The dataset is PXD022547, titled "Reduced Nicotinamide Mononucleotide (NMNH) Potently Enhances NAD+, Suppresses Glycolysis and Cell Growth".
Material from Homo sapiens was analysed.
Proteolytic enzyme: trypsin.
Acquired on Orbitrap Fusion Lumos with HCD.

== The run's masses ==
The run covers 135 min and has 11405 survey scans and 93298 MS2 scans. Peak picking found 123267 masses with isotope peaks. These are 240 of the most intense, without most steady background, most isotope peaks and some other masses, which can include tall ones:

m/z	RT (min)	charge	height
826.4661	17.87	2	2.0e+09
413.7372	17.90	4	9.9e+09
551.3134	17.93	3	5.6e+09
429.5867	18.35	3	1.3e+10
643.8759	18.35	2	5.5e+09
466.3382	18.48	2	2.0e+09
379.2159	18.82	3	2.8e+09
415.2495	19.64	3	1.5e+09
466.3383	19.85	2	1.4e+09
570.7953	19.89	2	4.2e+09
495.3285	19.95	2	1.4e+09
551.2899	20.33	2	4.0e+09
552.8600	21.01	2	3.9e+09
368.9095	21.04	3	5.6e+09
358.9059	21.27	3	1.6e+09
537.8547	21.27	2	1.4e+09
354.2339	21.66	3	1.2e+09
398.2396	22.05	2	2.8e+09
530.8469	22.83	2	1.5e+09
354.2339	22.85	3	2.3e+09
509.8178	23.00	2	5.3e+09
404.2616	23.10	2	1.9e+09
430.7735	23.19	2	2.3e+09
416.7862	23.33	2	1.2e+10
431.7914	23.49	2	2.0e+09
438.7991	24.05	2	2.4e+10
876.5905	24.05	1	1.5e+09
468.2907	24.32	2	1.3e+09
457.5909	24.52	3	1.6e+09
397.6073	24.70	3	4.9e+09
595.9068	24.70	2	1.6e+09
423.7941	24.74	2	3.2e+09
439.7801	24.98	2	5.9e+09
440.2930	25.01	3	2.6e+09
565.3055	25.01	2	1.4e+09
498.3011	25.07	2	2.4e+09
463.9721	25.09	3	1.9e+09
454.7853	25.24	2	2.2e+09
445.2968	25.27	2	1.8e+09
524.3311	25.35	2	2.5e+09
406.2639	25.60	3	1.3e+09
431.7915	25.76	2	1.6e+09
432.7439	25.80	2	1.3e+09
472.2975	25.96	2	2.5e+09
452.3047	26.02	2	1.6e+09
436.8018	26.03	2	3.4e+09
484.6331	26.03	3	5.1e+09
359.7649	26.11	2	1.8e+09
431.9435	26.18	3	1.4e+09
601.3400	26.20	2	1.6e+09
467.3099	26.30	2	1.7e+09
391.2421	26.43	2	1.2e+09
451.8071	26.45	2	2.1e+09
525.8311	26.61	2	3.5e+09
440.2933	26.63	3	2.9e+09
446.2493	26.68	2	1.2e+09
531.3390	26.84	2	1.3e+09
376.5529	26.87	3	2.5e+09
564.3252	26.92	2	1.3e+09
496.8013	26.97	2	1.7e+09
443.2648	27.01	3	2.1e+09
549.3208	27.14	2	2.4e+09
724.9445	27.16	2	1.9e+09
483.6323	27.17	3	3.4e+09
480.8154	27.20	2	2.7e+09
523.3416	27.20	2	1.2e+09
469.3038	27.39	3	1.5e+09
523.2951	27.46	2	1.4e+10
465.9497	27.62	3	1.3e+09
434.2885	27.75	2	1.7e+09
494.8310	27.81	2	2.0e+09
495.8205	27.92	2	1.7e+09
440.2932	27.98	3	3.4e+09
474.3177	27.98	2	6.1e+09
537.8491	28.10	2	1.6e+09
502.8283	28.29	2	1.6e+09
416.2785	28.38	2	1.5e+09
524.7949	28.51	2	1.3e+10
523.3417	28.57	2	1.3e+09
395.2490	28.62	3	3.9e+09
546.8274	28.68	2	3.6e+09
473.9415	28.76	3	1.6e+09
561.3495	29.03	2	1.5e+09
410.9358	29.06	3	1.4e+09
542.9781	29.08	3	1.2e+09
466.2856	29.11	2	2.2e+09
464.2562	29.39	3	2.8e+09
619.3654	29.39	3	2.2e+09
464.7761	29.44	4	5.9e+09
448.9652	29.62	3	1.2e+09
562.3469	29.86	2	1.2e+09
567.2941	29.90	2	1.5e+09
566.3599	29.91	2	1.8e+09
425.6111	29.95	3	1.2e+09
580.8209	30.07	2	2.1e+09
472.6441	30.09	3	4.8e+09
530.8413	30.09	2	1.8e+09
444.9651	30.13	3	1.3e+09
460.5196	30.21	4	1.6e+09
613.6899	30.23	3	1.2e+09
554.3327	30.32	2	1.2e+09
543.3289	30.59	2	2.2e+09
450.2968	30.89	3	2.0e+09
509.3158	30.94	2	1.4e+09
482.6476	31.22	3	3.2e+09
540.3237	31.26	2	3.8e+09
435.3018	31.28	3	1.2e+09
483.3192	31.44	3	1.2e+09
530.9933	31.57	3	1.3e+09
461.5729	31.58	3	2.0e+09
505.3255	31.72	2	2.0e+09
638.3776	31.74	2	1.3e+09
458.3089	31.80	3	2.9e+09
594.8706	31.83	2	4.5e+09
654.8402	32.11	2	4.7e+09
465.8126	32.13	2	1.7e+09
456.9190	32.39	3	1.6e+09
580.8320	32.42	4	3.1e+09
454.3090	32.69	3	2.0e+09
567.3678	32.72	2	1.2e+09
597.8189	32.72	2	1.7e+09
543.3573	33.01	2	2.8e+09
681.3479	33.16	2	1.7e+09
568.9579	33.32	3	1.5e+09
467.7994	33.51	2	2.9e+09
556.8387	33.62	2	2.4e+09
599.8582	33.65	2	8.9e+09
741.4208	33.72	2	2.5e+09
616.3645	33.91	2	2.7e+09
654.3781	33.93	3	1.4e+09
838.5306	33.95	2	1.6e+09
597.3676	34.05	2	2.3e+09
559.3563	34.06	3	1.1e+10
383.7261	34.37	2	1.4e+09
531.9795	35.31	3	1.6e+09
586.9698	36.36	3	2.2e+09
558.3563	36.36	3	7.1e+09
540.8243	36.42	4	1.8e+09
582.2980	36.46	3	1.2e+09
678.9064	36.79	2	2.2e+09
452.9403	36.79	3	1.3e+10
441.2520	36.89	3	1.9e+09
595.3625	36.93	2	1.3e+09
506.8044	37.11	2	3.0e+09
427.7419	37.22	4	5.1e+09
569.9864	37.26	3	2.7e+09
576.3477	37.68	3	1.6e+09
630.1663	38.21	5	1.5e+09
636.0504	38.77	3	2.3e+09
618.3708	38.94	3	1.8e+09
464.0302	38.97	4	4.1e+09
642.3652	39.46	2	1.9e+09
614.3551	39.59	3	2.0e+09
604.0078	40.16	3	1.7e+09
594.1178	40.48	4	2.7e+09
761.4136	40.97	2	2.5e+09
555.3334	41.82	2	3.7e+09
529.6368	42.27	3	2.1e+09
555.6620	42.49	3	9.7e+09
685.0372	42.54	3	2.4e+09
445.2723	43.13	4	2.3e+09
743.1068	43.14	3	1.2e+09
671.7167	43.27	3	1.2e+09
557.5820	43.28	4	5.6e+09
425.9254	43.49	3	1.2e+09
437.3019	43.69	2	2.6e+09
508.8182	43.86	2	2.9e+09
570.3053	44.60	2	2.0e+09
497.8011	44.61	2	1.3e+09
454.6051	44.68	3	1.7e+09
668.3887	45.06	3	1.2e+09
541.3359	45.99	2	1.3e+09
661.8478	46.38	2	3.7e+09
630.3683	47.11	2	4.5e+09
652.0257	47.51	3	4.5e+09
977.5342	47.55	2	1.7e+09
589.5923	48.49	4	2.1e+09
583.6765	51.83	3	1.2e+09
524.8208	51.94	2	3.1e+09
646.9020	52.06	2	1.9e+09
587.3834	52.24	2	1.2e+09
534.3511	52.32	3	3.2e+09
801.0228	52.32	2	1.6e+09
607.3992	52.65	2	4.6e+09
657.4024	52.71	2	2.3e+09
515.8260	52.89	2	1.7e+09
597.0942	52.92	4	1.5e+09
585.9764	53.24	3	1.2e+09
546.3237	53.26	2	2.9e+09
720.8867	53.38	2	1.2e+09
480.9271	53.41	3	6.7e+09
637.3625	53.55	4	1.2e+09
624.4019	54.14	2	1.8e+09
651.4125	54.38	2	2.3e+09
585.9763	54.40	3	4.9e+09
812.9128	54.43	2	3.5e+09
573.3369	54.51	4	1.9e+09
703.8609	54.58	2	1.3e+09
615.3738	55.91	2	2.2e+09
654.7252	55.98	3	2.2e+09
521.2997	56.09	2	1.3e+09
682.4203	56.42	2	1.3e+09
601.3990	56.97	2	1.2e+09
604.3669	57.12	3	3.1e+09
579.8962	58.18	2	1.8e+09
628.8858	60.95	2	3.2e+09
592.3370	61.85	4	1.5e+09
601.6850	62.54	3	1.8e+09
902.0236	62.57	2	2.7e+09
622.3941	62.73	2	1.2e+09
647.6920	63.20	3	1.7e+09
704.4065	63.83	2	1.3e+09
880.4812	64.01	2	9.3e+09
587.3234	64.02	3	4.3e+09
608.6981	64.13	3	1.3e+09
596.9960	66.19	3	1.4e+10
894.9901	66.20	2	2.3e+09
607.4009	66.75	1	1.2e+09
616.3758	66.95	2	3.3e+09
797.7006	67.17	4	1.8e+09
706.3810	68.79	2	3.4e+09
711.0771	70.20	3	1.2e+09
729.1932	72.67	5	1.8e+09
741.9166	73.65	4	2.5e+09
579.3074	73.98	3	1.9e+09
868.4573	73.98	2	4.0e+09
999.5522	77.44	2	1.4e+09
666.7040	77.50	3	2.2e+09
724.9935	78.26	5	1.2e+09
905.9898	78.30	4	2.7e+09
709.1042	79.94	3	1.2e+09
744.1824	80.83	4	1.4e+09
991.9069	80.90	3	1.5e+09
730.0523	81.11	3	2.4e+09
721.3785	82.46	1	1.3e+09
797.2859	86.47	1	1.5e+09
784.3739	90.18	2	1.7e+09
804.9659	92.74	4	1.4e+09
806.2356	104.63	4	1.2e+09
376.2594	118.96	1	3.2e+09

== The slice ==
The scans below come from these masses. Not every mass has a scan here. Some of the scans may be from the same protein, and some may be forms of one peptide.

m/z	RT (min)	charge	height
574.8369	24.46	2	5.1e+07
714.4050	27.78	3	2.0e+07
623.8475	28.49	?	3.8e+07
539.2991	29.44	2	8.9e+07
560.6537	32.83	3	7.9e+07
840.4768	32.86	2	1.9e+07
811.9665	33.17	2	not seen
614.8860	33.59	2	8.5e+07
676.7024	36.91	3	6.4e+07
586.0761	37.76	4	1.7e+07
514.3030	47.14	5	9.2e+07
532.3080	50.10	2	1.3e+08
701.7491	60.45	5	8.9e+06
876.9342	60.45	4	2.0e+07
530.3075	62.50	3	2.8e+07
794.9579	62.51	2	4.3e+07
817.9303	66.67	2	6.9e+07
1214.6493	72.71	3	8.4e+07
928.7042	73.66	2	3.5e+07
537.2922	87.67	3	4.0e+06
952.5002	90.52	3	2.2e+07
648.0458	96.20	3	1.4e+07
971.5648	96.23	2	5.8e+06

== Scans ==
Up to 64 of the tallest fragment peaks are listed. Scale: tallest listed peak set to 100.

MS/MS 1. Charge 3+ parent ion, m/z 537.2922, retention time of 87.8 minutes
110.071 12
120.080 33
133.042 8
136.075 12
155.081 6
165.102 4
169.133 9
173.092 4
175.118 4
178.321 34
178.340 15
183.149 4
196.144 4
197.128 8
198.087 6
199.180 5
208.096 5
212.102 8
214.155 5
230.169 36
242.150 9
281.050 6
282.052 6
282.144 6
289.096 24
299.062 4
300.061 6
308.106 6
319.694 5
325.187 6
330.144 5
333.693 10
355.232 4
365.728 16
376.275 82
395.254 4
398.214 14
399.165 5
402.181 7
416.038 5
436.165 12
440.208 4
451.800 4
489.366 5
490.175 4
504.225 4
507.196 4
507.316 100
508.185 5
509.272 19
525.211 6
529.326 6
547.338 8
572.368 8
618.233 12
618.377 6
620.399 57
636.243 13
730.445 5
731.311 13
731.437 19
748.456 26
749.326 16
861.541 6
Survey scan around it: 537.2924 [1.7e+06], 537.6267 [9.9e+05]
Annotated peaks: y1 +K[+229.1629] = 376.275, y2 +M = 507.316, y3 +L = 620.399, y4 +Q = 748.456, y5 +L = 861.541, b4 = 508.185, b5 +Q = 636.243, b6 +L = 749.326, y4-H2O = 730.445, y4-NH3 = 731.437, b3-H2O = 330.144, b4-H2O = 490.175, b5-H2O = 618.233, b6-H2O = 731.311, a2 = 173.092, internal QL-CO = 214.155, internal QL = 242.150, internal C[+57.0215]Q = 289.096, internal FC[+57.0215] = 308.106, internal QLL = 355.232, internal C[+57.0215]QL = 402.181, internal FC[+57.0215]Q = 436.165, immonium F = 120.080, immonium C(cam) = 133.042, cleaved tag = 230.169
Possible sequences:
- EAFC[+57.0215]QLLQLMK[+229.1629], very strong
Source protein: Phosphatidylinositol 3,4,5-trisphosphate 5-phosphatase 2 (INPPL1, O15357)

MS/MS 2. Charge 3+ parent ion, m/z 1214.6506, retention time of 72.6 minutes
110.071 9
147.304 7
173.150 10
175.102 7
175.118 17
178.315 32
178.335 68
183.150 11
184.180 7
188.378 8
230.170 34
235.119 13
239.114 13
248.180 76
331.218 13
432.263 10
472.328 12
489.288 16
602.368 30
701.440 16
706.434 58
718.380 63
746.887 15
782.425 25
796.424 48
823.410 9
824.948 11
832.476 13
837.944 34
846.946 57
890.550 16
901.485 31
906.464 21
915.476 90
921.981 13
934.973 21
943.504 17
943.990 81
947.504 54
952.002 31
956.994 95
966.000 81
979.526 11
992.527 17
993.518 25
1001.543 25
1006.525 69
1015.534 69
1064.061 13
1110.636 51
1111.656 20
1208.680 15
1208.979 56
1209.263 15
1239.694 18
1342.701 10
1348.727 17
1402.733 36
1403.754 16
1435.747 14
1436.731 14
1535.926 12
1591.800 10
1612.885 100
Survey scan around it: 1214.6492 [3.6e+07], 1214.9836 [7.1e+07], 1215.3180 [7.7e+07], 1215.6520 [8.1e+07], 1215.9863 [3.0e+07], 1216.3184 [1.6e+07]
Annotated peaks: y1 +R = 175.118, b1 +[+229.1629]-T = 331.218, b2 +T = 432.263, b3 +G = 489.288, b4 +I = 602.368, b5 +V = 701.440, b21^2+ = 1612.885, immonium H = 110.071, cleaved tag = 230.170
Possible sequences:
- [+229.1629]-TTGIVETHFTFK[+229.1629]DLYFK[+229.1629]M[+15.9949]FDVGGQR at M+1, weak
Source protein: Guanine nucleotide-binding protein G(i) subunit alpha-3 (GNAI3, P08754), if the peptide is right

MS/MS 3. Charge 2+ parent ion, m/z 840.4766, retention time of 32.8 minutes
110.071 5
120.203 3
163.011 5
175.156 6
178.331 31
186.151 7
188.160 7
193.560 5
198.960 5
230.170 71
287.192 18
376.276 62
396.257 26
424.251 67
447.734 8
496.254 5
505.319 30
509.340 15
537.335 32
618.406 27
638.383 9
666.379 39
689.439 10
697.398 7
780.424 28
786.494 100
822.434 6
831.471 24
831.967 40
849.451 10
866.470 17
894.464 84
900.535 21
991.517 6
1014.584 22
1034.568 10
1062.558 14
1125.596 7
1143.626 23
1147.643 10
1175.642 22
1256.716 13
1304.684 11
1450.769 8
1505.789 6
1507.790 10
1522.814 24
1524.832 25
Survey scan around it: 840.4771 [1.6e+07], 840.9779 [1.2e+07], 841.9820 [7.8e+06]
Annotated peaks: y1 +K[+229.1629] = 376.276, y2 +E = 505.319, y3 +L = 618.406, y4 +A = 689.439, y5 +P = 786.494, y6 +N = 900.535, y7 +N = 1014.584, y8 +E = 1143.626, y9 +L = 1256.716, y10^2+ +H = 697.398, b1 +[+229.1629]-G = 287.192, b2 +H = 424.251, b3 +L = 537.335, b4 +E = 666.379, b5 +N = 780.424, b6 +N = 894.464, b6^2+ = 447.734, b7 +P = 991.517, b8 +A = 1062.558, b9 +L = 1175.642, b10 +E = 1304.684, y8-H2O = 1125.596, a2 = 396.257, a3 = 509.340, a4 = 638.383, a6 = 866.470, a9 = 1147.643, prec-H2O^2+ = 831.471, prec-NH3^2+ = 831.967, immonium H = 110.071, cleaved tag = 230.170
Possible sequences:
- [+229.1629]-GHLENNPALEK[+229.1629], very strong
Source protein: Large ribosomal subunit protein uL10 (RPLP0, P05388) (or a close relative)

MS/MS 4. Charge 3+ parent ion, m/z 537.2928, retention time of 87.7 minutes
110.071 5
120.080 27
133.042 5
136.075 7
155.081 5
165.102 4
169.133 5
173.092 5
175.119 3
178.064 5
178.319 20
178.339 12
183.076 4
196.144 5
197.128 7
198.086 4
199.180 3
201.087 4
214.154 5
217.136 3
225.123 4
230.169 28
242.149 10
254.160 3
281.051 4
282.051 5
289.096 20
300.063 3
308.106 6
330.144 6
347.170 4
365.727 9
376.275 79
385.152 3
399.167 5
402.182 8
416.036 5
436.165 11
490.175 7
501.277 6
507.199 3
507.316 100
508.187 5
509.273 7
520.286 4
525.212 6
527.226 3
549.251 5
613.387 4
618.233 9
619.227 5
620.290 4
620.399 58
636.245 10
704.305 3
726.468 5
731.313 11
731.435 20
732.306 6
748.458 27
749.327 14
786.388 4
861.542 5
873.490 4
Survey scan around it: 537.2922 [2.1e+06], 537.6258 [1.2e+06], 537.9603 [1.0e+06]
Same precursor as scan 1 and at about the same time. Recurring here: scan 1's b4, b5, b6, y1, y2, y3, y4 and y5.
Annotated peaks: y1 +K[+229.1629] = 376.275, y2 +M = 507.316, y2^2+ = 254.160, y3 +L = 620.399, y4 +Q = 748.458, y5 +L = 861.542, b2 +EA = 201.087, b4 +FC[+57.0215] = 508.187, b5 +Q = 636.245, b6 +L = 749.327, y4-NH3 = 731.435, b2-H2O = 183.076, b3-H2O = 330.144, b4-H2O = 490.175, b5-H2O = 618.233, b6-H2O = 731.313, b6-NH3 = 732.306, a2 = 173.092, internal QL-CO = 214.154, internal QL = 242.149, internal C[+57.0215]Q = 289.096, internal FC[+57.0215] = 308.106, internal C[+57.0215]QL = 402.182, internal FC[+57.0215]Q = 436.165, internal AFC[+57.0215]Q = 507.199, internal FC[+57.0215]QL = 549.251, immonium F = 120.080, immonium C(cam) = 133.042, cleaved tag = 230.169
Possible sequences:
- EAFC[+57.0215]QLLQLMK[+229.1629], very strong
Source protein: Phosphatidylinositol 3,4,5-trisphosphate 5-phosphatase 2 (INPPL1, O15357)

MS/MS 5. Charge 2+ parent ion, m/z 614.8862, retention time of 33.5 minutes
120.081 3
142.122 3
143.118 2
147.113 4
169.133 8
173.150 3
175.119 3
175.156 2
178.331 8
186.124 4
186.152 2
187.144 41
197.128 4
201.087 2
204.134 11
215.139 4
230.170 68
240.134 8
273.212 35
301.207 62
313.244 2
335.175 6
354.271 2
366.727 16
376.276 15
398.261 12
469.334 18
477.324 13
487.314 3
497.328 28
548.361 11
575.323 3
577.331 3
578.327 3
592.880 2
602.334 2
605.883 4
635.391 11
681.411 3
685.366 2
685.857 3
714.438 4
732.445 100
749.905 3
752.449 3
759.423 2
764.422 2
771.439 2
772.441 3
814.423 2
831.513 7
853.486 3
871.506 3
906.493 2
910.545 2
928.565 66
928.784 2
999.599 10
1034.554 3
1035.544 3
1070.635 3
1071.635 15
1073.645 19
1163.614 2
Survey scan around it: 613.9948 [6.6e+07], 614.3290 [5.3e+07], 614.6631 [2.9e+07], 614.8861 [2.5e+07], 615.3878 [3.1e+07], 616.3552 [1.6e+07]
Annotated peaks: y1 +K[+229.1629] = 376.276, y2 +T = 477.324, y3 +A = 548.361, y4 +S = 635.391, y5 +P = 732.445, y5^2+ = 366.727, y6 +V = 831.513, y7 +P = 928.565, b1 +[+229.1629]-A = 301.207, b2 +P = 398.261, b3 +V = 497.328, b5 +PS = 681.411, b6 +A = 752.449, y5-H2O = 714.438, a1 = 273.212, a3 = 469.334, prec-H2O^2+ = 605.883, internal PV-CO = 169.133, internal PV = 197.128, cleaved tag = 230.170
Possible sequences:
- [+229.1629]-APVPSATK[+229.1629], very strong
Source protein: Phosphatidylinositol 3,4,5-trisphosphate 5-phosphatase 2 (INPPL1, O15357)

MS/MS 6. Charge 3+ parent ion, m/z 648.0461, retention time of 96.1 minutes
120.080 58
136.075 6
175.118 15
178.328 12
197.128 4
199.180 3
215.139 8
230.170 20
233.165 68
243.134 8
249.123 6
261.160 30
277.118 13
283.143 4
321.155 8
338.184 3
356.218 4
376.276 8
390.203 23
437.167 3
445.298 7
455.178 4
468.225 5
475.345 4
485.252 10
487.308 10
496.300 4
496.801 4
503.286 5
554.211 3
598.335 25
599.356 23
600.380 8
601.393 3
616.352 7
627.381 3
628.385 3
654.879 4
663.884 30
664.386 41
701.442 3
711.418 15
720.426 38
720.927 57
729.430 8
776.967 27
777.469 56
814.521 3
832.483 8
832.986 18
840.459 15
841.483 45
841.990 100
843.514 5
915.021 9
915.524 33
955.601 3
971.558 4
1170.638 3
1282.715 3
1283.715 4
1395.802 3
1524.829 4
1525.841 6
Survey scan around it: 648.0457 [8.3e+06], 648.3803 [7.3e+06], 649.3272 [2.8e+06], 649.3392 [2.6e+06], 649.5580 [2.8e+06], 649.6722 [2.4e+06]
Annotated peaks: y1 +R = 175.118, y2 +Y = 338.184, y3 +F = 485.252, y4 +L = 598.335, y5 +I = 711.418, y6 +E = 840.459, y7^2+ +K[+229.1629] = 599.356, y8^2+ +E = 663.884, y9^2+ +L = 720.426, y10^2+ +L = 776.967, y11^2+ +E = 841.483, y12^2+ +F = 915.021, b2 +LF = 261.160, b3 +E = 390.203, b4 +L = 503.286, y2-NH3 = 321.155, y3-NH3 = 468.225, y8-H2O^2+ = 654.879, y11-H2O^2+ = 832.483, y11-NH3^2+ = 832.986, b9-NH3^2+ = 664.386, b10-NH3^2+ = 720.927, a2 = 233.165, internal EL-CO = 215.139, internal EL = 243.134, internal FE-CO = 249.123, internal FE = 277.118, internal ELL = 356.218, internal EK[+229.1629] = 487.308, internal EK[+229.1629]E = 616.352, internal LEK[+229.1629]E = 729.430, immonium F = 120.080, immonium Y = 136.075, cleaved tag = 230.170
Possible sequences:
- LFELLEK[+229.1629]EILFYR, very strong
Source protein: SWI/SNF-related matrix-associated actin-dependent regulator of chromatin subfamily A member 5 (SMARCA5, O60264)

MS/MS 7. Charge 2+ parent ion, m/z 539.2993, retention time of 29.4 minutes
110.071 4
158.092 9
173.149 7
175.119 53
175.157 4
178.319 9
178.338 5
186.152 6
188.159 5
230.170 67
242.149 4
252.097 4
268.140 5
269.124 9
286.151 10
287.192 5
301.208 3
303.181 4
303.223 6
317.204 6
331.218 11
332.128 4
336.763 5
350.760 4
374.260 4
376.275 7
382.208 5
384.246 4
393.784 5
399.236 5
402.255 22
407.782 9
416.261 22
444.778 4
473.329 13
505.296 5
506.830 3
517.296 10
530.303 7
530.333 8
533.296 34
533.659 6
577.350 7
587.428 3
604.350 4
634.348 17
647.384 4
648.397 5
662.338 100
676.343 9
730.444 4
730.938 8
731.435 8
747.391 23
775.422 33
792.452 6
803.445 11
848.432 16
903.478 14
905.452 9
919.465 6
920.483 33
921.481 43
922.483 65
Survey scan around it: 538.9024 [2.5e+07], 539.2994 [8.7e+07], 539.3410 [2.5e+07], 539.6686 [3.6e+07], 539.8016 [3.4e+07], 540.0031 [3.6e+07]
Annotated peaks: y1 +R = 175.119, y2 +Q = 303.181, y3 +L = 416.261, y5 +ME = 676.343, b1 +[+229.1629]-T = 331.218, b2 +A = 402.255, b3 +M = 533.296, b4 +E = 662.338, b5 +L = 775.422, b6 +Q = 903.478, y1-NH3 = 158.092, y2-NH3 = 286.151, y3-NH3 = 399.236, b2-H2O = 384.246, a1 = 303.223, a2 = 374.260, a3 = 505.296, a4 = 634.348, internal LQ = 242.149, internal AME = 332.128, cleaved tag = 230.170
Possible sequences:
- [+229.1629]-TAMELQR, very strong
Source protein: SWI/SNF-related matrix-associated actin-dependent regulator of chromatin subfamily A member 5 (SMARCA5, O60264)

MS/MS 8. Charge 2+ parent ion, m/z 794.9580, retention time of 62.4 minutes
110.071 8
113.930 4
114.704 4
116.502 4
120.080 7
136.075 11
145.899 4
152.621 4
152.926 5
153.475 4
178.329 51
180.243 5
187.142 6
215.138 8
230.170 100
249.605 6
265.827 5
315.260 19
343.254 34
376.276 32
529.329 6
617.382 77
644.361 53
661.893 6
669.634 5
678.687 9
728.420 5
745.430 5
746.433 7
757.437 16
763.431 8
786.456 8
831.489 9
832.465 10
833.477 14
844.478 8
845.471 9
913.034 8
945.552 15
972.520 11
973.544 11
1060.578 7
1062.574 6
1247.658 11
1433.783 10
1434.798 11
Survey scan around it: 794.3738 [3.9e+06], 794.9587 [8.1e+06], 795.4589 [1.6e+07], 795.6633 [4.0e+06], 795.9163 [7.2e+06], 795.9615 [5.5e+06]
Annotated peaks: y1 +K[+229.1629] = 376.276, y4 +PGS = 617.382, y5 +Q = 745.430, y6 +S = 832.465, y7 +I = 945.552, y8 +D = 1060.578, b1 +[+229.1629]-I = 343.254, b2 +W = 529.329, b3 +D = 644.361, b4 +I = 757.437, b5 +S = 844.478, b6 +Q = 972.520, y5-NH3 = 728.420, a1 = 315.260, prec-NH3^2+ = 786.456, cleaved tag = 230.170
Possible sequences:
- [+229.1629]-IWDISQPGSK[+229.1629], very strong
Source protein: Transducin-like enhancer protein 3 (TLE3, Q04726)

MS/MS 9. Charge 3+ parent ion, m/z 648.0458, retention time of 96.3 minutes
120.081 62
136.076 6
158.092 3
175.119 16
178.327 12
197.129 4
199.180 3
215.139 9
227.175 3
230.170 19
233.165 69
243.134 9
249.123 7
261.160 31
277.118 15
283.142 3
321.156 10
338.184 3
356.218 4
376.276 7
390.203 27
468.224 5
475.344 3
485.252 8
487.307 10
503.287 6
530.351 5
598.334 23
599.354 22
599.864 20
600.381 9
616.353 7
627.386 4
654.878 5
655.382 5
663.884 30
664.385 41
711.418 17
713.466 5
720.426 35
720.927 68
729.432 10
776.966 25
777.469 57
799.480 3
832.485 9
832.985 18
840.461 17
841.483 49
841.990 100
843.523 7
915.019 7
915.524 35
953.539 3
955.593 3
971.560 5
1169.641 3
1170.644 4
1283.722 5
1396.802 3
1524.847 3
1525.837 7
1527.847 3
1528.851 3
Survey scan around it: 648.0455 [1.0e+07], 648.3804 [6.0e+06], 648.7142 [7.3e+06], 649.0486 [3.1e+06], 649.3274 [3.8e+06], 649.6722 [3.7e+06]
The same precursor as scan 6 and at about the same time. The peaks in common include that scan's y4, y5, y6, y8^2+, y9^2+, y10^2+, y11^2+ and y12^2+.
Annotated peaks: y1 +R = 175.119, y2 +Y = 338.184, y3 +F = 485.252, y4 +L = 598.334, y5 +I = 711.418, y5^2+ = 356.218, y6 +E = 840.461, y8^2+ +EK[+229.1629] = 663.884, y9^2+ +L = 720.426, y10^2+ +L = 776.966, y11^2+ +E = 841.483, y12^2+ +F = 915.019, b2 +LF = 261.160, b3 +E = 390.203, b4 +L = 503.287, b8^2+ = 616.353, y1-NH3 = 158.092, y2-NH3 = 321.156, y3-NH3 = 468.224, y8-H2O^2+ = 654.878, y11-H2O^2+ = 832.485, y11-NH3^2+ = 832.985, b9-NH3^2+ = 664.385, b10-NH3^2+ = 720.927, a2 = 233.165, prec^2+ = 971.560, internal LL-CO = 199.180, internal EL-CO = 215.139, internal LL = 227.175, internal EL = 243.134, internal FE-CO = 249.123, internal FE = 277.118, internal EK[+229.1629] = 487.307, internal LEK[+229.1629]E = 729.432, immonium F = 120.081, immonium Y = 136.076, cleaved tag = 230.170, y8-H2O^2+ M+1 = 655.382
Possible sequences:
- LFELLEK[+229.1629]EILFYR, very strong
Source protein: SWI/SNF-related matrix-associated actin-dependent regulator of chromatin subfamily A member 5 (SMARCA5, O60264)

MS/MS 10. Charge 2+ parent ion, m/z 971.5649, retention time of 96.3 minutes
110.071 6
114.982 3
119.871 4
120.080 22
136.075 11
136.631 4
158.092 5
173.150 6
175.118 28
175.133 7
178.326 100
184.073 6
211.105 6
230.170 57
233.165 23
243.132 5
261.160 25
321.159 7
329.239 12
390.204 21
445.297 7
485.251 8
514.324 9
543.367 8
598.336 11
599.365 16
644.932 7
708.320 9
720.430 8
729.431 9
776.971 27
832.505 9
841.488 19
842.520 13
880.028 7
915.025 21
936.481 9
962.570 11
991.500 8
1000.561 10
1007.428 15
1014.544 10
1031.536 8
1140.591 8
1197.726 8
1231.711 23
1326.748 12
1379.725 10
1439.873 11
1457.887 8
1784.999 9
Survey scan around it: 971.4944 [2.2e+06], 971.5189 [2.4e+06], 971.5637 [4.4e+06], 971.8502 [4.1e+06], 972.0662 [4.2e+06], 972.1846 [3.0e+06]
The same neutral mass as scan 9, in a different charge state and at about the same time. Recurring here: scan 9's b3, y1, y3, y4, y9^2+, y10^2+, y11^2+ and y12^2+.
Annotated peaks: y1 +R = 175.118, y3 +FY = 485.251, y4 +L = 598.336, y7 +K[+229.1629]EI = 1197.726, y7^2+ = 599.365, y8 +E = 1326.748, y9 +L = 1439.873, y9^2+ = 720.430, y10^2+ +L = 776.971, y11^2+ +E = 841.488, y12^2+ +F = 915.025, b2 +LF = 261.160, b3 +E = 390.204, b8 = 1231.711, b10 +IL = 1457.887, b10^2+ = 729.431, y1-NH3 = 158.092, y2-NH3 = 321.159, a2 = 233.165, prec-H2O^2+ = 962.570, internal EL = 243.132, immonium F = 120.080, immonium Y = 136.075, cleaved tag = 230.170
Possible sequences:
- LFELLEK[+229.1629]EILFYR, very strong
Source protein: SWI/SNF-related matrix-associated actin-dependent regulator of chromatin subfamily A member 5 (SMARCA5, O60264)

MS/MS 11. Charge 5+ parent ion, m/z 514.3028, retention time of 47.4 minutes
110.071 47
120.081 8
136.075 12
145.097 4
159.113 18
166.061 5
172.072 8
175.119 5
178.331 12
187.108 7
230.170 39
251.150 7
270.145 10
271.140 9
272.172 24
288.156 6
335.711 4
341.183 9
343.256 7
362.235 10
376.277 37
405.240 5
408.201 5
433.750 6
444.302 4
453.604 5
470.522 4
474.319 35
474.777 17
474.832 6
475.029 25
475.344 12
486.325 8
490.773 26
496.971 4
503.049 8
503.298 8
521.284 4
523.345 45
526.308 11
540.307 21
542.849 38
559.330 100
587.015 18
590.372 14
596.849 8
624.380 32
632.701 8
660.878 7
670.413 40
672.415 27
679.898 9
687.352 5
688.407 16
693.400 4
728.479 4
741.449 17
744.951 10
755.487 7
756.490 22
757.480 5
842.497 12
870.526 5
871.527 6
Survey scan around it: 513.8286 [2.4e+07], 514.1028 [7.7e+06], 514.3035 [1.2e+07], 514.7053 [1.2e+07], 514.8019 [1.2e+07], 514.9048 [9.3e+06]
Annotated peaks: y1 +K[+229.1629] = 376.277, y2 +V = 475.344, y3 +D = 590.372, y4^2+ +K[+229.1629] = 474.319, y5^2+ +H = 542.849, y5^3+ = 362.235, y6^2+ +Y = 624.380, y7^2+ +Q = 688.407, y8^2+ +L = 744.951, y8^3+ = 496.971, y11^3+ +GNV = 587.015, y12^3+ +H = 632.701, b1 +[+229.1629]-L = 343.256, b2 +T = 444.302, b3 +D = 559.330, b4 +I = 672.415, b5^2+ +H = 405.240, b6^2+ +G = 433.750, b7^2+ +N = 490.773, b8^2+ +V = 540.307, b9^2+ +L = 596.849, b10^2+ +Q = 660.878, y7-NH3^2+ = 679.898, y10-H2O^2+ = 842.497, internal GN = 172.072, internal IH = 251.150, internal GNV = 271.140, internal HGNV = 408.201, immonium H = 110.071, immonium Y = 136.075, cleaved tag = 230.170
Possible sequences:
- [+229.1629]-LTDIHGNVLQYHK[+229.1629]DVK[+229.1629], very strong
Source protein: 3'(2'),5'-bisphosphate nucleotidase 1 (BPNT1, O95861)

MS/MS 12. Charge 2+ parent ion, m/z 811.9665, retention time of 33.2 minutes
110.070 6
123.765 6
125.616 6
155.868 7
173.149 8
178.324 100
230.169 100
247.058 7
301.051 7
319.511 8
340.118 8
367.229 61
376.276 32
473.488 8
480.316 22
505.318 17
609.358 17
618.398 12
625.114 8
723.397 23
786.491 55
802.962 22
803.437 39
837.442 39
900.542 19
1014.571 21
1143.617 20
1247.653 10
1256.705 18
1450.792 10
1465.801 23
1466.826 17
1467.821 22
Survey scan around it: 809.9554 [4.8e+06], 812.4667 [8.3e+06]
Against scan 3, the neutral mass is about 57.02 Da lighter. Shared peaks include scan 3's y1, y2, y3, y5, y6, y7, y8 and y9. Moved by the same mass: scan 3's b2 to 367.229 (b1 here), b3 to 480.316 (b2 here), b4 to 609.358 (b3 here), b5 to 723.397 (b4 here), b6 to 837.442 (b5 here).
Annotated peaks: y1 +K[+229.1629] = 376.276, y2 +E = 505.318, y3 +L = 618.398, y5 +PA = 786.491, y6 +N = 900.542, y7 +N = 1014.571, y8 +E = 1143.617, y9 +L = 1256.705, b1 +[+229.1629]-H = 367.229, b2 +L = 480.316, b3 +E = 609.358, b4 +N = 723.397, b5 +N = 837.442, b9 = 1247.653, prec-H2O^2+ = 802.962, immonium H = 110.070, cleaved tag = 230.169
Possible sequences:
- [+229.1629]-HLENNPALEK[+229.1629], very strong
Source protein: Large ribosomal subunit protein uL10 (RPLP0, P05388) (or a close relative)

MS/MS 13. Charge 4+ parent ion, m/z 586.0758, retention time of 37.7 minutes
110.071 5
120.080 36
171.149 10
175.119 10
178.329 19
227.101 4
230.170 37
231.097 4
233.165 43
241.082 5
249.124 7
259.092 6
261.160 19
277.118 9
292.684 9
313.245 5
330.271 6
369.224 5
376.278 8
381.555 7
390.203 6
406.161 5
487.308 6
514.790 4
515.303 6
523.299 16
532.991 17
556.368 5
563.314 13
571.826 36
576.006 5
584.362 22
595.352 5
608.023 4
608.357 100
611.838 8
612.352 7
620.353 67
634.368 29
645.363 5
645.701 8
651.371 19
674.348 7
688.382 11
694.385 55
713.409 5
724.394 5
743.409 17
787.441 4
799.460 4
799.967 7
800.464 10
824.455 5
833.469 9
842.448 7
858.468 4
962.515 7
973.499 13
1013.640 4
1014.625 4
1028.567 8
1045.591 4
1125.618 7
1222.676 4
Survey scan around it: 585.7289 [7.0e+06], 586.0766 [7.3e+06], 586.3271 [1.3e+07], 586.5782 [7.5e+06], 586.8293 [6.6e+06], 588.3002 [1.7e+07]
Annotated peaks: y1 +R = 175.119, y3 +PP = 369.224, y6 +PPA = 634.368, y10 = 1045.591, y10^2+ = 523.299, y11^2+ +P = 571.826, y11^3+ = 381.555, y12^2+ +P = 620.353, y13^3+ +K[+229.1629] = 532.991, y14^3+ +E = 576.006, y15^3+ +P = 608.357, y16^3+ +E = 651.371, y17^3+ +E = 694.385, y18^3+ +F = 743.409, b2 +LF = 261.160, b3 +E = 390.203, y10-NH3 = 1028.567, y10-NH3^2+ = 514.790, y11-NH3 = 1125.618, y11-NH3^2+ = 563.314, y12-NH3 = 1222.676, y12-NH3^2+ = 611.838, b10-H2O^2+ = 688.382, a2 = 233.165, internal EP = 227.101, internal EE-CO = 231.097, internal EE-H2O = 241.082, internal FE-CO = 249.124, internal EE = 259.092, internal FE = 277.118, internal FEE = 406.161, internal EK[+229.1629] = 487.308, internal PEK[+229.1629] = 584.362, internal EPEK[+229.1629] = 713.409, immonium F = 120.080, cleaved tag = 230.170
Possible sequences:
- LFEEPEK[+229.1629]PPPTGRPPAPPR, very strong
Source protein: Phosphatidylinositol 3,4,5-trisphosphate 5-phosphatase 2 (INPPL1, O15357)

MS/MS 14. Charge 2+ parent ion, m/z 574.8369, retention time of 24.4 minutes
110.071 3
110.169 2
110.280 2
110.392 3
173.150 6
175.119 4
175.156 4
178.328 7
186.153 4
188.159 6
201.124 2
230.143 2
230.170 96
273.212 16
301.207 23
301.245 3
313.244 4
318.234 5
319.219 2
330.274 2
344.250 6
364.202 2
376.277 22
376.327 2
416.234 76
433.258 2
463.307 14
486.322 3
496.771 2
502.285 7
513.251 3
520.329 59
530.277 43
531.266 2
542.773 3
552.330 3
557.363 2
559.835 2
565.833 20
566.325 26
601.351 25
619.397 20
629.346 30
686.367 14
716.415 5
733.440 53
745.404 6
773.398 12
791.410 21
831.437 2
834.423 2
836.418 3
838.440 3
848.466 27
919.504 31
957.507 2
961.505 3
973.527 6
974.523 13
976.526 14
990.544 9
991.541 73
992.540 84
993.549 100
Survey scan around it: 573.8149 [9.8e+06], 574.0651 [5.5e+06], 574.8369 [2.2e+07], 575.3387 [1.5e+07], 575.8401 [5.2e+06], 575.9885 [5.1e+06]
Annotated peaks: y1 +K[+229.1629] = 376.277, y2 +S = 463.307, y3 +G = 520.329, y4 +V = 619.397, y5 +N = 733.440, y6 +D = 848.466, b1 +[+229.1629]-A = 301.207, b2 +D = 416.234, b3 +N = 530.277, b4 +V = 629.346, b5 +G = 686.367, b6 +S = 773.398, y5-NH3 = 716.415, y6-NH3 = 831.437, b3-NH3 = 513.251, a1 = 273.212, a3 = 502.285, a4 = 601.351, a6 = 745.404, prec-H2O^2+ = 565.833, prec-NH3^2+ = 566.325, cleaved tag = 230.170
Possible sequences:
- [+229.1629]-ADNVGSK[+229.1629], very strong
Source protein: Large ribosomal subunit protein uL10 (RPLP0, P05388) (or a close relative)

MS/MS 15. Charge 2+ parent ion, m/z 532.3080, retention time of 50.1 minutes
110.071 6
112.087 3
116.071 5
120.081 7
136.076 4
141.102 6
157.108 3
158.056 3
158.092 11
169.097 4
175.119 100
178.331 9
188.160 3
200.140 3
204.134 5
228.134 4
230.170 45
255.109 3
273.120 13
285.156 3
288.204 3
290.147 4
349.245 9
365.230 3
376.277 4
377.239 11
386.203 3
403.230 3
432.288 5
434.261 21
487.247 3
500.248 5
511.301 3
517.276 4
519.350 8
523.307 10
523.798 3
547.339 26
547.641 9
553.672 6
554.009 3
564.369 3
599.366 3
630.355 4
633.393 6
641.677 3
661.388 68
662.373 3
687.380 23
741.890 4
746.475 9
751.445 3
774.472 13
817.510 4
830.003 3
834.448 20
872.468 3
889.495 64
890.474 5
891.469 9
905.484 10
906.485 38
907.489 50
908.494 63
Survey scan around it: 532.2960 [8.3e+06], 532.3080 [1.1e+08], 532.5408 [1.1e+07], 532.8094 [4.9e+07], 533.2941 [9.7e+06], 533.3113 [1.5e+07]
Annotated peaks: y1 +R = 175.119, y2 +D = 290.147, y3 +I = 403.230, y4 +N = 517.276, y5 +L = 630.355, y6 +G = 687.380, b1 +[+229.1629]-F = 377.239, b2 +G = 434.261, b3 +L = 547.339, b4 +N = 661.388, b5 +I = 774.472, b6 +D = 889.495, y1-H2O = 157.108, y1-NH3 = 158.092, y2-NH3 = 273.120, y3-NH3 = 386.203, y4-NH3 = 500.248, b6-NH3 = 872.468, a1 = 349.245, a3 = 519.350, a4 = 633.393, a5 = 746.475, prec-H2O^2+ = 523.307, prec-NH3^2+ = 523.798, internal LN-CO = 200.140, internal LN = 228.134, internal GLN = 285.156, immonium R-NH3 = 112.087, immonium F = 120.081, cleaved tag = 230.170
Possible sequences:
- [+229.1629]-FGLNIDR, very strong
Source protein: NADH dehydrogenase [ubiquinone] iron-sulfur protein 5 (NDUFS5, O43920)

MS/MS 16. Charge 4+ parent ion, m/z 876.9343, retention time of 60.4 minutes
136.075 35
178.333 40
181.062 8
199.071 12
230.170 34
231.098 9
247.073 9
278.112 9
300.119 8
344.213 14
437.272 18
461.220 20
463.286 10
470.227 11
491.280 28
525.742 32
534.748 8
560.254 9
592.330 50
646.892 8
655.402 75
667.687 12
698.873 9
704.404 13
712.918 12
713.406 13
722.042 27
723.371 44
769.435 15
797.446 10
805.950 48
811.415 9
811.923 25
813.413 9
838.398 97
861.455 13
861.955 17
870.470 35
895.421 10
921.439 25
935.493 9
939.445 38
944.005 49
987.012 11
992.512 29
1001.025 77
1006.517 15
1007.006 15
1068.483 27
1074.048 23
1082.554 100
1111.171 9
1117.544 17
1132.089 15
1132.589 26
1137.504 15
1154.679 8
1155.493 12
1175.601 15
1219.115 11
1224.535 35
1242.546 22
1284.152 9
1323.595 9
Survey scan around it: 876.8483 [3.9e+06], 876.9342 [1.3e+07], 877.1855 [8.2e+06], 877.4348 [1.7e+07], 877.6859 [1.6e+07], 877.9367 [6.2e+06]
Annotated peaks: y6^2+ = 655.402, y6^3+ = 437.272, y7^2+ +D = 712.918, y9^2+ +GE = 805.950, y10^2+ +E = 870.470, y11^2+ +F = 944.005, y12^2+ +N = 1001.025, y12^3+ = 667.687, y13^2+ +Y = 1082.554, y13^3+ = 722.042, y14^2+ +V = 1132.089, y15^2+ +S = 1175.601, y16^2+ +S = 1219.115, b1 +[+229.1629]-N = 344.213, b2 +F = 491.280, b3 +T = 592.330, b4 +M = 723.371, b5 +D = 838.398, b6 +T = 939.445, b7 +E = 1068.483, b9 +SS = 1242.546, y6-NH3^2+ = 646.892, y7-NH3^2+ = 704.404, y10-H2O^2+ = 861.455, y10-NH3^2+ = 861.955, y11-NH3^2+ = 935.493, y12-NH3^2+ = 992.512, y13-NH3^2+ = 1074.048, b6-H2O = 921.439, b8-H2O = 1137.504, b9-H2O = 1224.535, b10-H2O = 1323.595, a2 = 463.286, internal TE = 231.098, internal MD = 247.073, internal YN = 278.112, immonium Y = 136.075, cleaved tag = 230.170, y14^2+ M+1 = 1132.589
Possible sequences:
- [+229.1629]-NFTMDTESSVYNFEGEDYREK[+229.1629]QK[+229.1629], very strong
Source protein: SWI/SNF-related matrix-associated actin-dependent regulator of chromatin subfamily A member 5 (SMARCA5, O60264)

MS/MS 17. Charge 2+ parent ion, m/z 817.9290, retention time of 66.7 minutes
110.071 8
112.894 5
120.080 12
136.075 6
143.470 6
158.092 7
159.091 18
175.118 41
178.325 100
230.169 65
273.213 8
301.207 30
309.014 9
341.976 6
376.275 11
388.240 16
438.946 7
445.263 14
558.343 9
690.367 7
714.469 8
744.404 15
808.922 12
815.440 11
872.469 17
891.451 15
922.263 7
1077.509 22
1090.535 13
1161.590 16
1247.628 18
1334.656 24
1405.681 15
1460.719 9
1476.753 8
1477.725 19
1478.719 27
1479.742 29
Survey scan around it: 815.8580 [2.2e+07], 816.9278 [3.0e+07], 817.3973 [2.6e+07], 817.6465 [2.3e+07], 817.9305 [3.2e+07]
Annotated peaks: y1 +R = 175.118, y8 = 891.451, y10 +GE = 1077.509, y12 +GL = 1247.628, y13 +S = 1334.656, b1 +[+229.1629]-A = 301.207, b2 +S = 388.240, b3 +G = 445.263, b4 +L = 558.343, b6 +GE = 744.404, b7 +A = 815.440, b8 +G = 872.469, b10 +MS = 1090.535, b11 +A = 1161.590, b13 +WL = 1460.719, y1-NH3 = 158.092, a1 = 273.213, prec-H2O^2+ = 808.922, immonium W = 159.091, cleaved tag = 230.169
Possible sequences:
- [+229.1629]-ASGLGEAGMSAWLR, very strong
Source protein: Phosphatidylinositol 3,4,5-trisphosphate 5-phosphatase 2 (INPPL1, O15357)

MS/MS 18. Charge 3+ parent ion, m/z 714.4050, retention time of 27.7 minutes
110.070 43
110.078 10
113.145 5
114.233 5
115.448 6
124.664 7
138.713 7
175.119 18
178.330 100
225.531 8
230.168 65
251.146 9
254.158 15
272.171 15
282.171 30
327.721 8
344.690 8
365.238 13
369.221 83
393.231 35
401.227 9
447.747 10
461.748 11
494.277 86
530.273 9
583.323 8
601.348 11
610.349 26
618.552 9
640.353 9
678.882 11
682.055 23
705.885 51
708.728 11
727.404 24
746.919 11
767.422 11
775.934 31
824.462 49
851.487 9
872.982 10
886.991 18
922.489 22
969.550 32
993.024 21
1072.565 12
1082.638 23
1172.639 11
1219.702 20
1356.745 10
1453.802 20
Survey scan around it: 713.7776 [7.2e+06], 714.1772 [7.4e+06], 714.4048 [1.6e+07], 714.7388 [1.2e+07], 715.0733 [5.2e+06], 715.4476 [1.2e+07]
Annotated peaks: y2 +RP = 272.171, y3 +P = 369.221, y7 = 969.550, y8 +I = 1082.638, y9 +H = 1219.702, y9^2+ = 610.349, y10 +H = 1356.745, y10^2+ = 678.882, y11 +P = 1453.802, y11^2+ = 727.404, y12^2+ +P = 775.934, y13^2+ +P = 824.462, b1 +[+229.1629]-Y = 393.231, b2 +T = 494.277, b6 = 922.489, b6^2+ = 461.748, b7^2+ +H = 530.273, b8 +I = 1172.639, b12^2+ = 886.991, y2-H2O = 254.158, y9-H2O^2+ = 601.348, b5-H2O = 767.422, a1 = 365.238, prec-NH3^3+ = 708.728, internal HI = 251.146, immonium H = 110.070, cleaved tag = 230.168
Possible sequences:
- [+229.1629]-YTPPPHHIGK[+229.1629]GEPRP, very strong
Source protein: NADH dehydrogenase [ubiquinone] iron-sulfur protein 5 (NDUFS5, O43920)

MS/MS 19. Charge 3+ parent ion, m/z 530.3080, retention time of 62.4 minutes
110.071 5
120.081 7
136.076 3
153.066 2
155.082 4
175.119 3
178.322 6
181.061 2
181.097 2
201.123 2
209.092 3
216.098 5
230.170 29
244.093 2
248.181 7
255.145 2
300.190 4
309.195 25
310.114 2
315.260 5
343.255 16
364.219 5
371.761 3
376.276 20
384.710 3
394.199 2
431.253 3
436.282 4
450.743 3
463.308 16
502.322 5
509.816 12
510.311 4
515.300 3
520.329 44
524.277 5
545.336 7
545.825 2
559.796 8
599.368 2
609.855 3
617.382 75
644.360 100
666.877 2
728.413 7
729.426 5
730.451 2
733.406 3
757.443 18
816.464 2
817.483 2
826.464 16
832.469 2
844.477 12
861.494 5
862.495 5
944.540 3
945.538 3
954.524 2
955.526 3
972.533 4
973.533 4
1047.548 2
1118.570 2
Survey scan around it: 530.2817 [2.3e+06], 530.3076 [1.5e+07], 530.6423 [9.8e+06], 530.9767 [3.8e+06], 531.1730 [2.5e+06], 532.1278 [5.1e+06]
Same neutral mass as scan 8, in a different charge state and at about the same time. The peaks in common include scan 8's b1, b3, b4, b5, b6, y1, y4 and y6.
Annotated peaks: y1 +K[+229.1629] = 376.276, y2 +S = 463.308, y3 +G = 520.329, y4 +P = 617.382, y4^2+ = 309.195, y6 +SQ = 832.469, b1 +[+229.1629]-I = 343.255, b3 +WD = 644.360, b4 +I = 757.443, b5 +S = 844.477, b6 +Q = 972.533, y3-H2O = 502.322, y4-H2O = 599.368, y4-H2O^2+ = 300.190, y5-NH3 = 728.413, y5-H2O^2+ = 364.219, b5-H2O = 826.464, b6-H2O = 954.524, a1 = 315.260, a6 = 944.540, internal PG = 155.082, internal IS = 201.123, internal SQ = 216.098, cleaved tag = 230.170, a6 M+1 = 945.538, b6 M+1 = 973.533
Possible sequences:
- [+229.1629]-IWDISQPGSK[+229.1629], very strong
Source protein: Transducin-like enhancer protein 3 (TLE3, Q04726)

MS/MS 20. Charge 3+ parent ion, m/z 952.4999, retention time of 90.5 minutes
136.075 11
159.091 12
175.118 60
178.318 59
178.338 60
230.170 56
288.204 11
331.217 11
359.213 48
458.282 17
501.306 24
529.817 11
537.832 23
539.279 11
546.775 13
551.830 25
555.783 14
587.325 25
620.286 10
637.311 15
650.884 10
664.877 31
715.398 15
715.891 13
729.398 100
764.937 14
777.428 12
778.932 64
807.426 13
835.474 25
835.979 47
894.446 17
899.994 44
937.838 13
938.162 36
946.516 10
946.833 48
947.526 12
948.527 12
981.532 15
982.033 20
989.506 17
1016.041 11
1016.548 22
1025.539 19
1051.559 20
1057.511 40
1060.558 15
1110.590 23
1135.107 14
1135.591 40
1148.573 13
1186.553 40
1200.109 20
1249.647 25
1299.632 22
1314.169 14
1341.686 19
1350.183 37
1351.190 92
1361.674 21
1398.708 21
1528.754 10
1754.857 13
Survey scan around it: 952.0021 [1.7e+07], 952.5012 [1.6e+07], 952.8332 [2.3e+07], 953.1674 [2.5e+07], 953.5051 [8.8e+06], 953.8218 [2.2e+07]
Annotated peaks: y1 +R = 175.118, y4 +FWE = 637.311, y7 +SAV = 894.446, y8 +Y = 1057.511, y9 +E = 1186.553, y10 +I = 1299.632, y11 +V = 1398.708, b1 +[+229.1629]-E = 359.213, b2 +V = 458.282, b3 +E = 587.325, b5^2+ +GK[+229.1629] = 501.306, b6^2+ +T = 551.830, b8^2+ +PE = 664.877, b9^2+ +E = 729.398, b10^2+ +V = 778.932, b11^2+ +I = 835.474, b12^2+ +E = 899.994, b13^2+ +Y = 981.532, b15^2+ +SA = 1060.558, y4-NH3 = 620.286, b14-H2O^2+ = 1016.041, b15-H2O^2+ = 1051.559, a1 = 331.217, prec-NH3^3+ = 946.833, immonium Y = 136.075, immonium W = 159.091, cleaved tag = 230.170, b11^2+ M+1 = 835.979, b13^2+ M+1 = 982.033, b14-H2O^2+ M+1 = 1016.548
Possible sequences:
- [+229.1629]-EVEGK[+229.1629]TPEEVIEYSAVFWER, very strong
Source protein: SWI/SNF-related matrix-associated actin-dependent regulator of chromatin subfamily A member 5 (SMARCA5, O60264)

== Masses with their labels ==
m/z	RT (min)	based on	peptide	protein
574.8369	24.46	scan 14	[+229.1629]-ADNVGSK[+229.1629]	RPLP0 (or a close relative)
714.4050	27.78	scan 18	[+229.1629]-YTPPPHHIGK[+229.1629]GEPRP	NDUFS5
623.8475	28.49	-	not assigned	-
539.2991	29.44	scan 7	[+229.1629]-TAMELQR	SMARCA5
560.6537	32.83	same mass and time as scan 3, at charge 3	[+229.1629]-GHLENNPALEK[+229.1629]	RPLP0 (or a close relative)
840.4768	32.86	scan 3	[+229.1629]-GHLENNPALEK[+229.1629]	RPLP0 (or a close relative)
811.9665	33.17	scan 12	[+229.1629]-HLENNPALEK[+229.1629]	RPLP0 (or a close relative)
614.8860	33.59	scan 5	[+229.1629]-APVPSATK[+229.1629]	INPPL1
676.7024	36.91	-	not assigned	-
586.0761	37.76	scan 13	LFEEPEK[+229.1629]PPPTGRPPAPPR	INPPL1
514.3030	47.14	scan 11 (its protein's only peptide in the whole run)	[+229.1629]-LTDIHGNVLQYHK[+229.1629]DVK[+229.1629]	BPNT1 (rests on one peptide)
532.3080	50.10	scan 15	[+229.1629]-FGLNIDR	NDUFS5
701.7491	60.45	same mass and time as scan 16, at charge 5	[+229.1629]-NFTMDTESSVYNFEGEDYREK[+229.1629]QK[+229.1629]	SMARCA5
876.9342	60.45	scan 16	[+229.1629]-NFTMDTESSVYNFEGEDYREK[+229.1629]QK[+229.1629]	SMARCA5
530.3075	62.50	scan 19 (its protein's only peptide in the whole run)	[+229.1629]-IWDISQPGSK[+229.1629]	TLE3 (rests on one peptide)
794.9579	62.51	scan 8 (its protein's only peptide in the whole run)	[+229.1629]-IWDISQPGSK[+229.1629]	TLE3 (rests on one peptide)
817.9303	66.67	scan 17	[+229.1629]-ASGLGEAGMSAWLR	INPPL1
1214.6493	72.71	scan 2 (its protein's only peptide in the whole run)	[+229.1629]-TTGIVETHFTFK[+229.1629]DLYFK[+229.1629]M[+15.9949]FDVGGQR at M+1 (uncertain)	GNAI3, if the peptide is right (rests on one peptide)
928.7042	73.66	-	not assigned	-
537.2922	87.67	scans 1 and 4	EAFC[+57.0215]QLLQLMK[+229.1629]	INPPL1
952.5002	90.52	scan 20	[+229.1629]-EVEGK[+229.1629]TPEEVIEYSAVFWER	SMARCA5
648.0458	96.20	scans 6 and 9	LFELLEK[+229.1629]EILFYR	SMARCA5
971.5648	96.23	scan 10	LFELLEK[+229.1629]EILFYR	SMARCA5

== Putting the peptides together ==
- Scans 1, 4, 5, 13 and 17: 4 peptides of Phosphatidylinositol 3,4,5-trisphosphate 5-phosphatase 2 (INPPL1, O15357). These scans cover residues 402-412, 931-949, 1007-1014 and 1193-1206 of its 1258 residues.
- Scans 3, 12 and 14: 3 peptides of Large ribosomal subunit protein uL10 (RPLP0, P05388). These scans cover residues 32-38 and 67-77 of its 317 residues. Each could also come from a close relative.
- Scans 6, 7, 9, 10, 16 and 20: 4 peptides of SWI/SNF-related matrix-associated actin-dependent regulator of chromatin subfamily A member 5 (SMARCA5, O60264). These scans cover residues 702-724, 781-793, 871-890 and 993-999 of its 1052 residues.
- Scans 15 and 18: 2 peptides of NADH dehydrogenase [ubiquinone] iron-sulfur protein 5 (NDUFS5, O43920). These scans cover residues 10-16 and 92-106 of its 106 residues.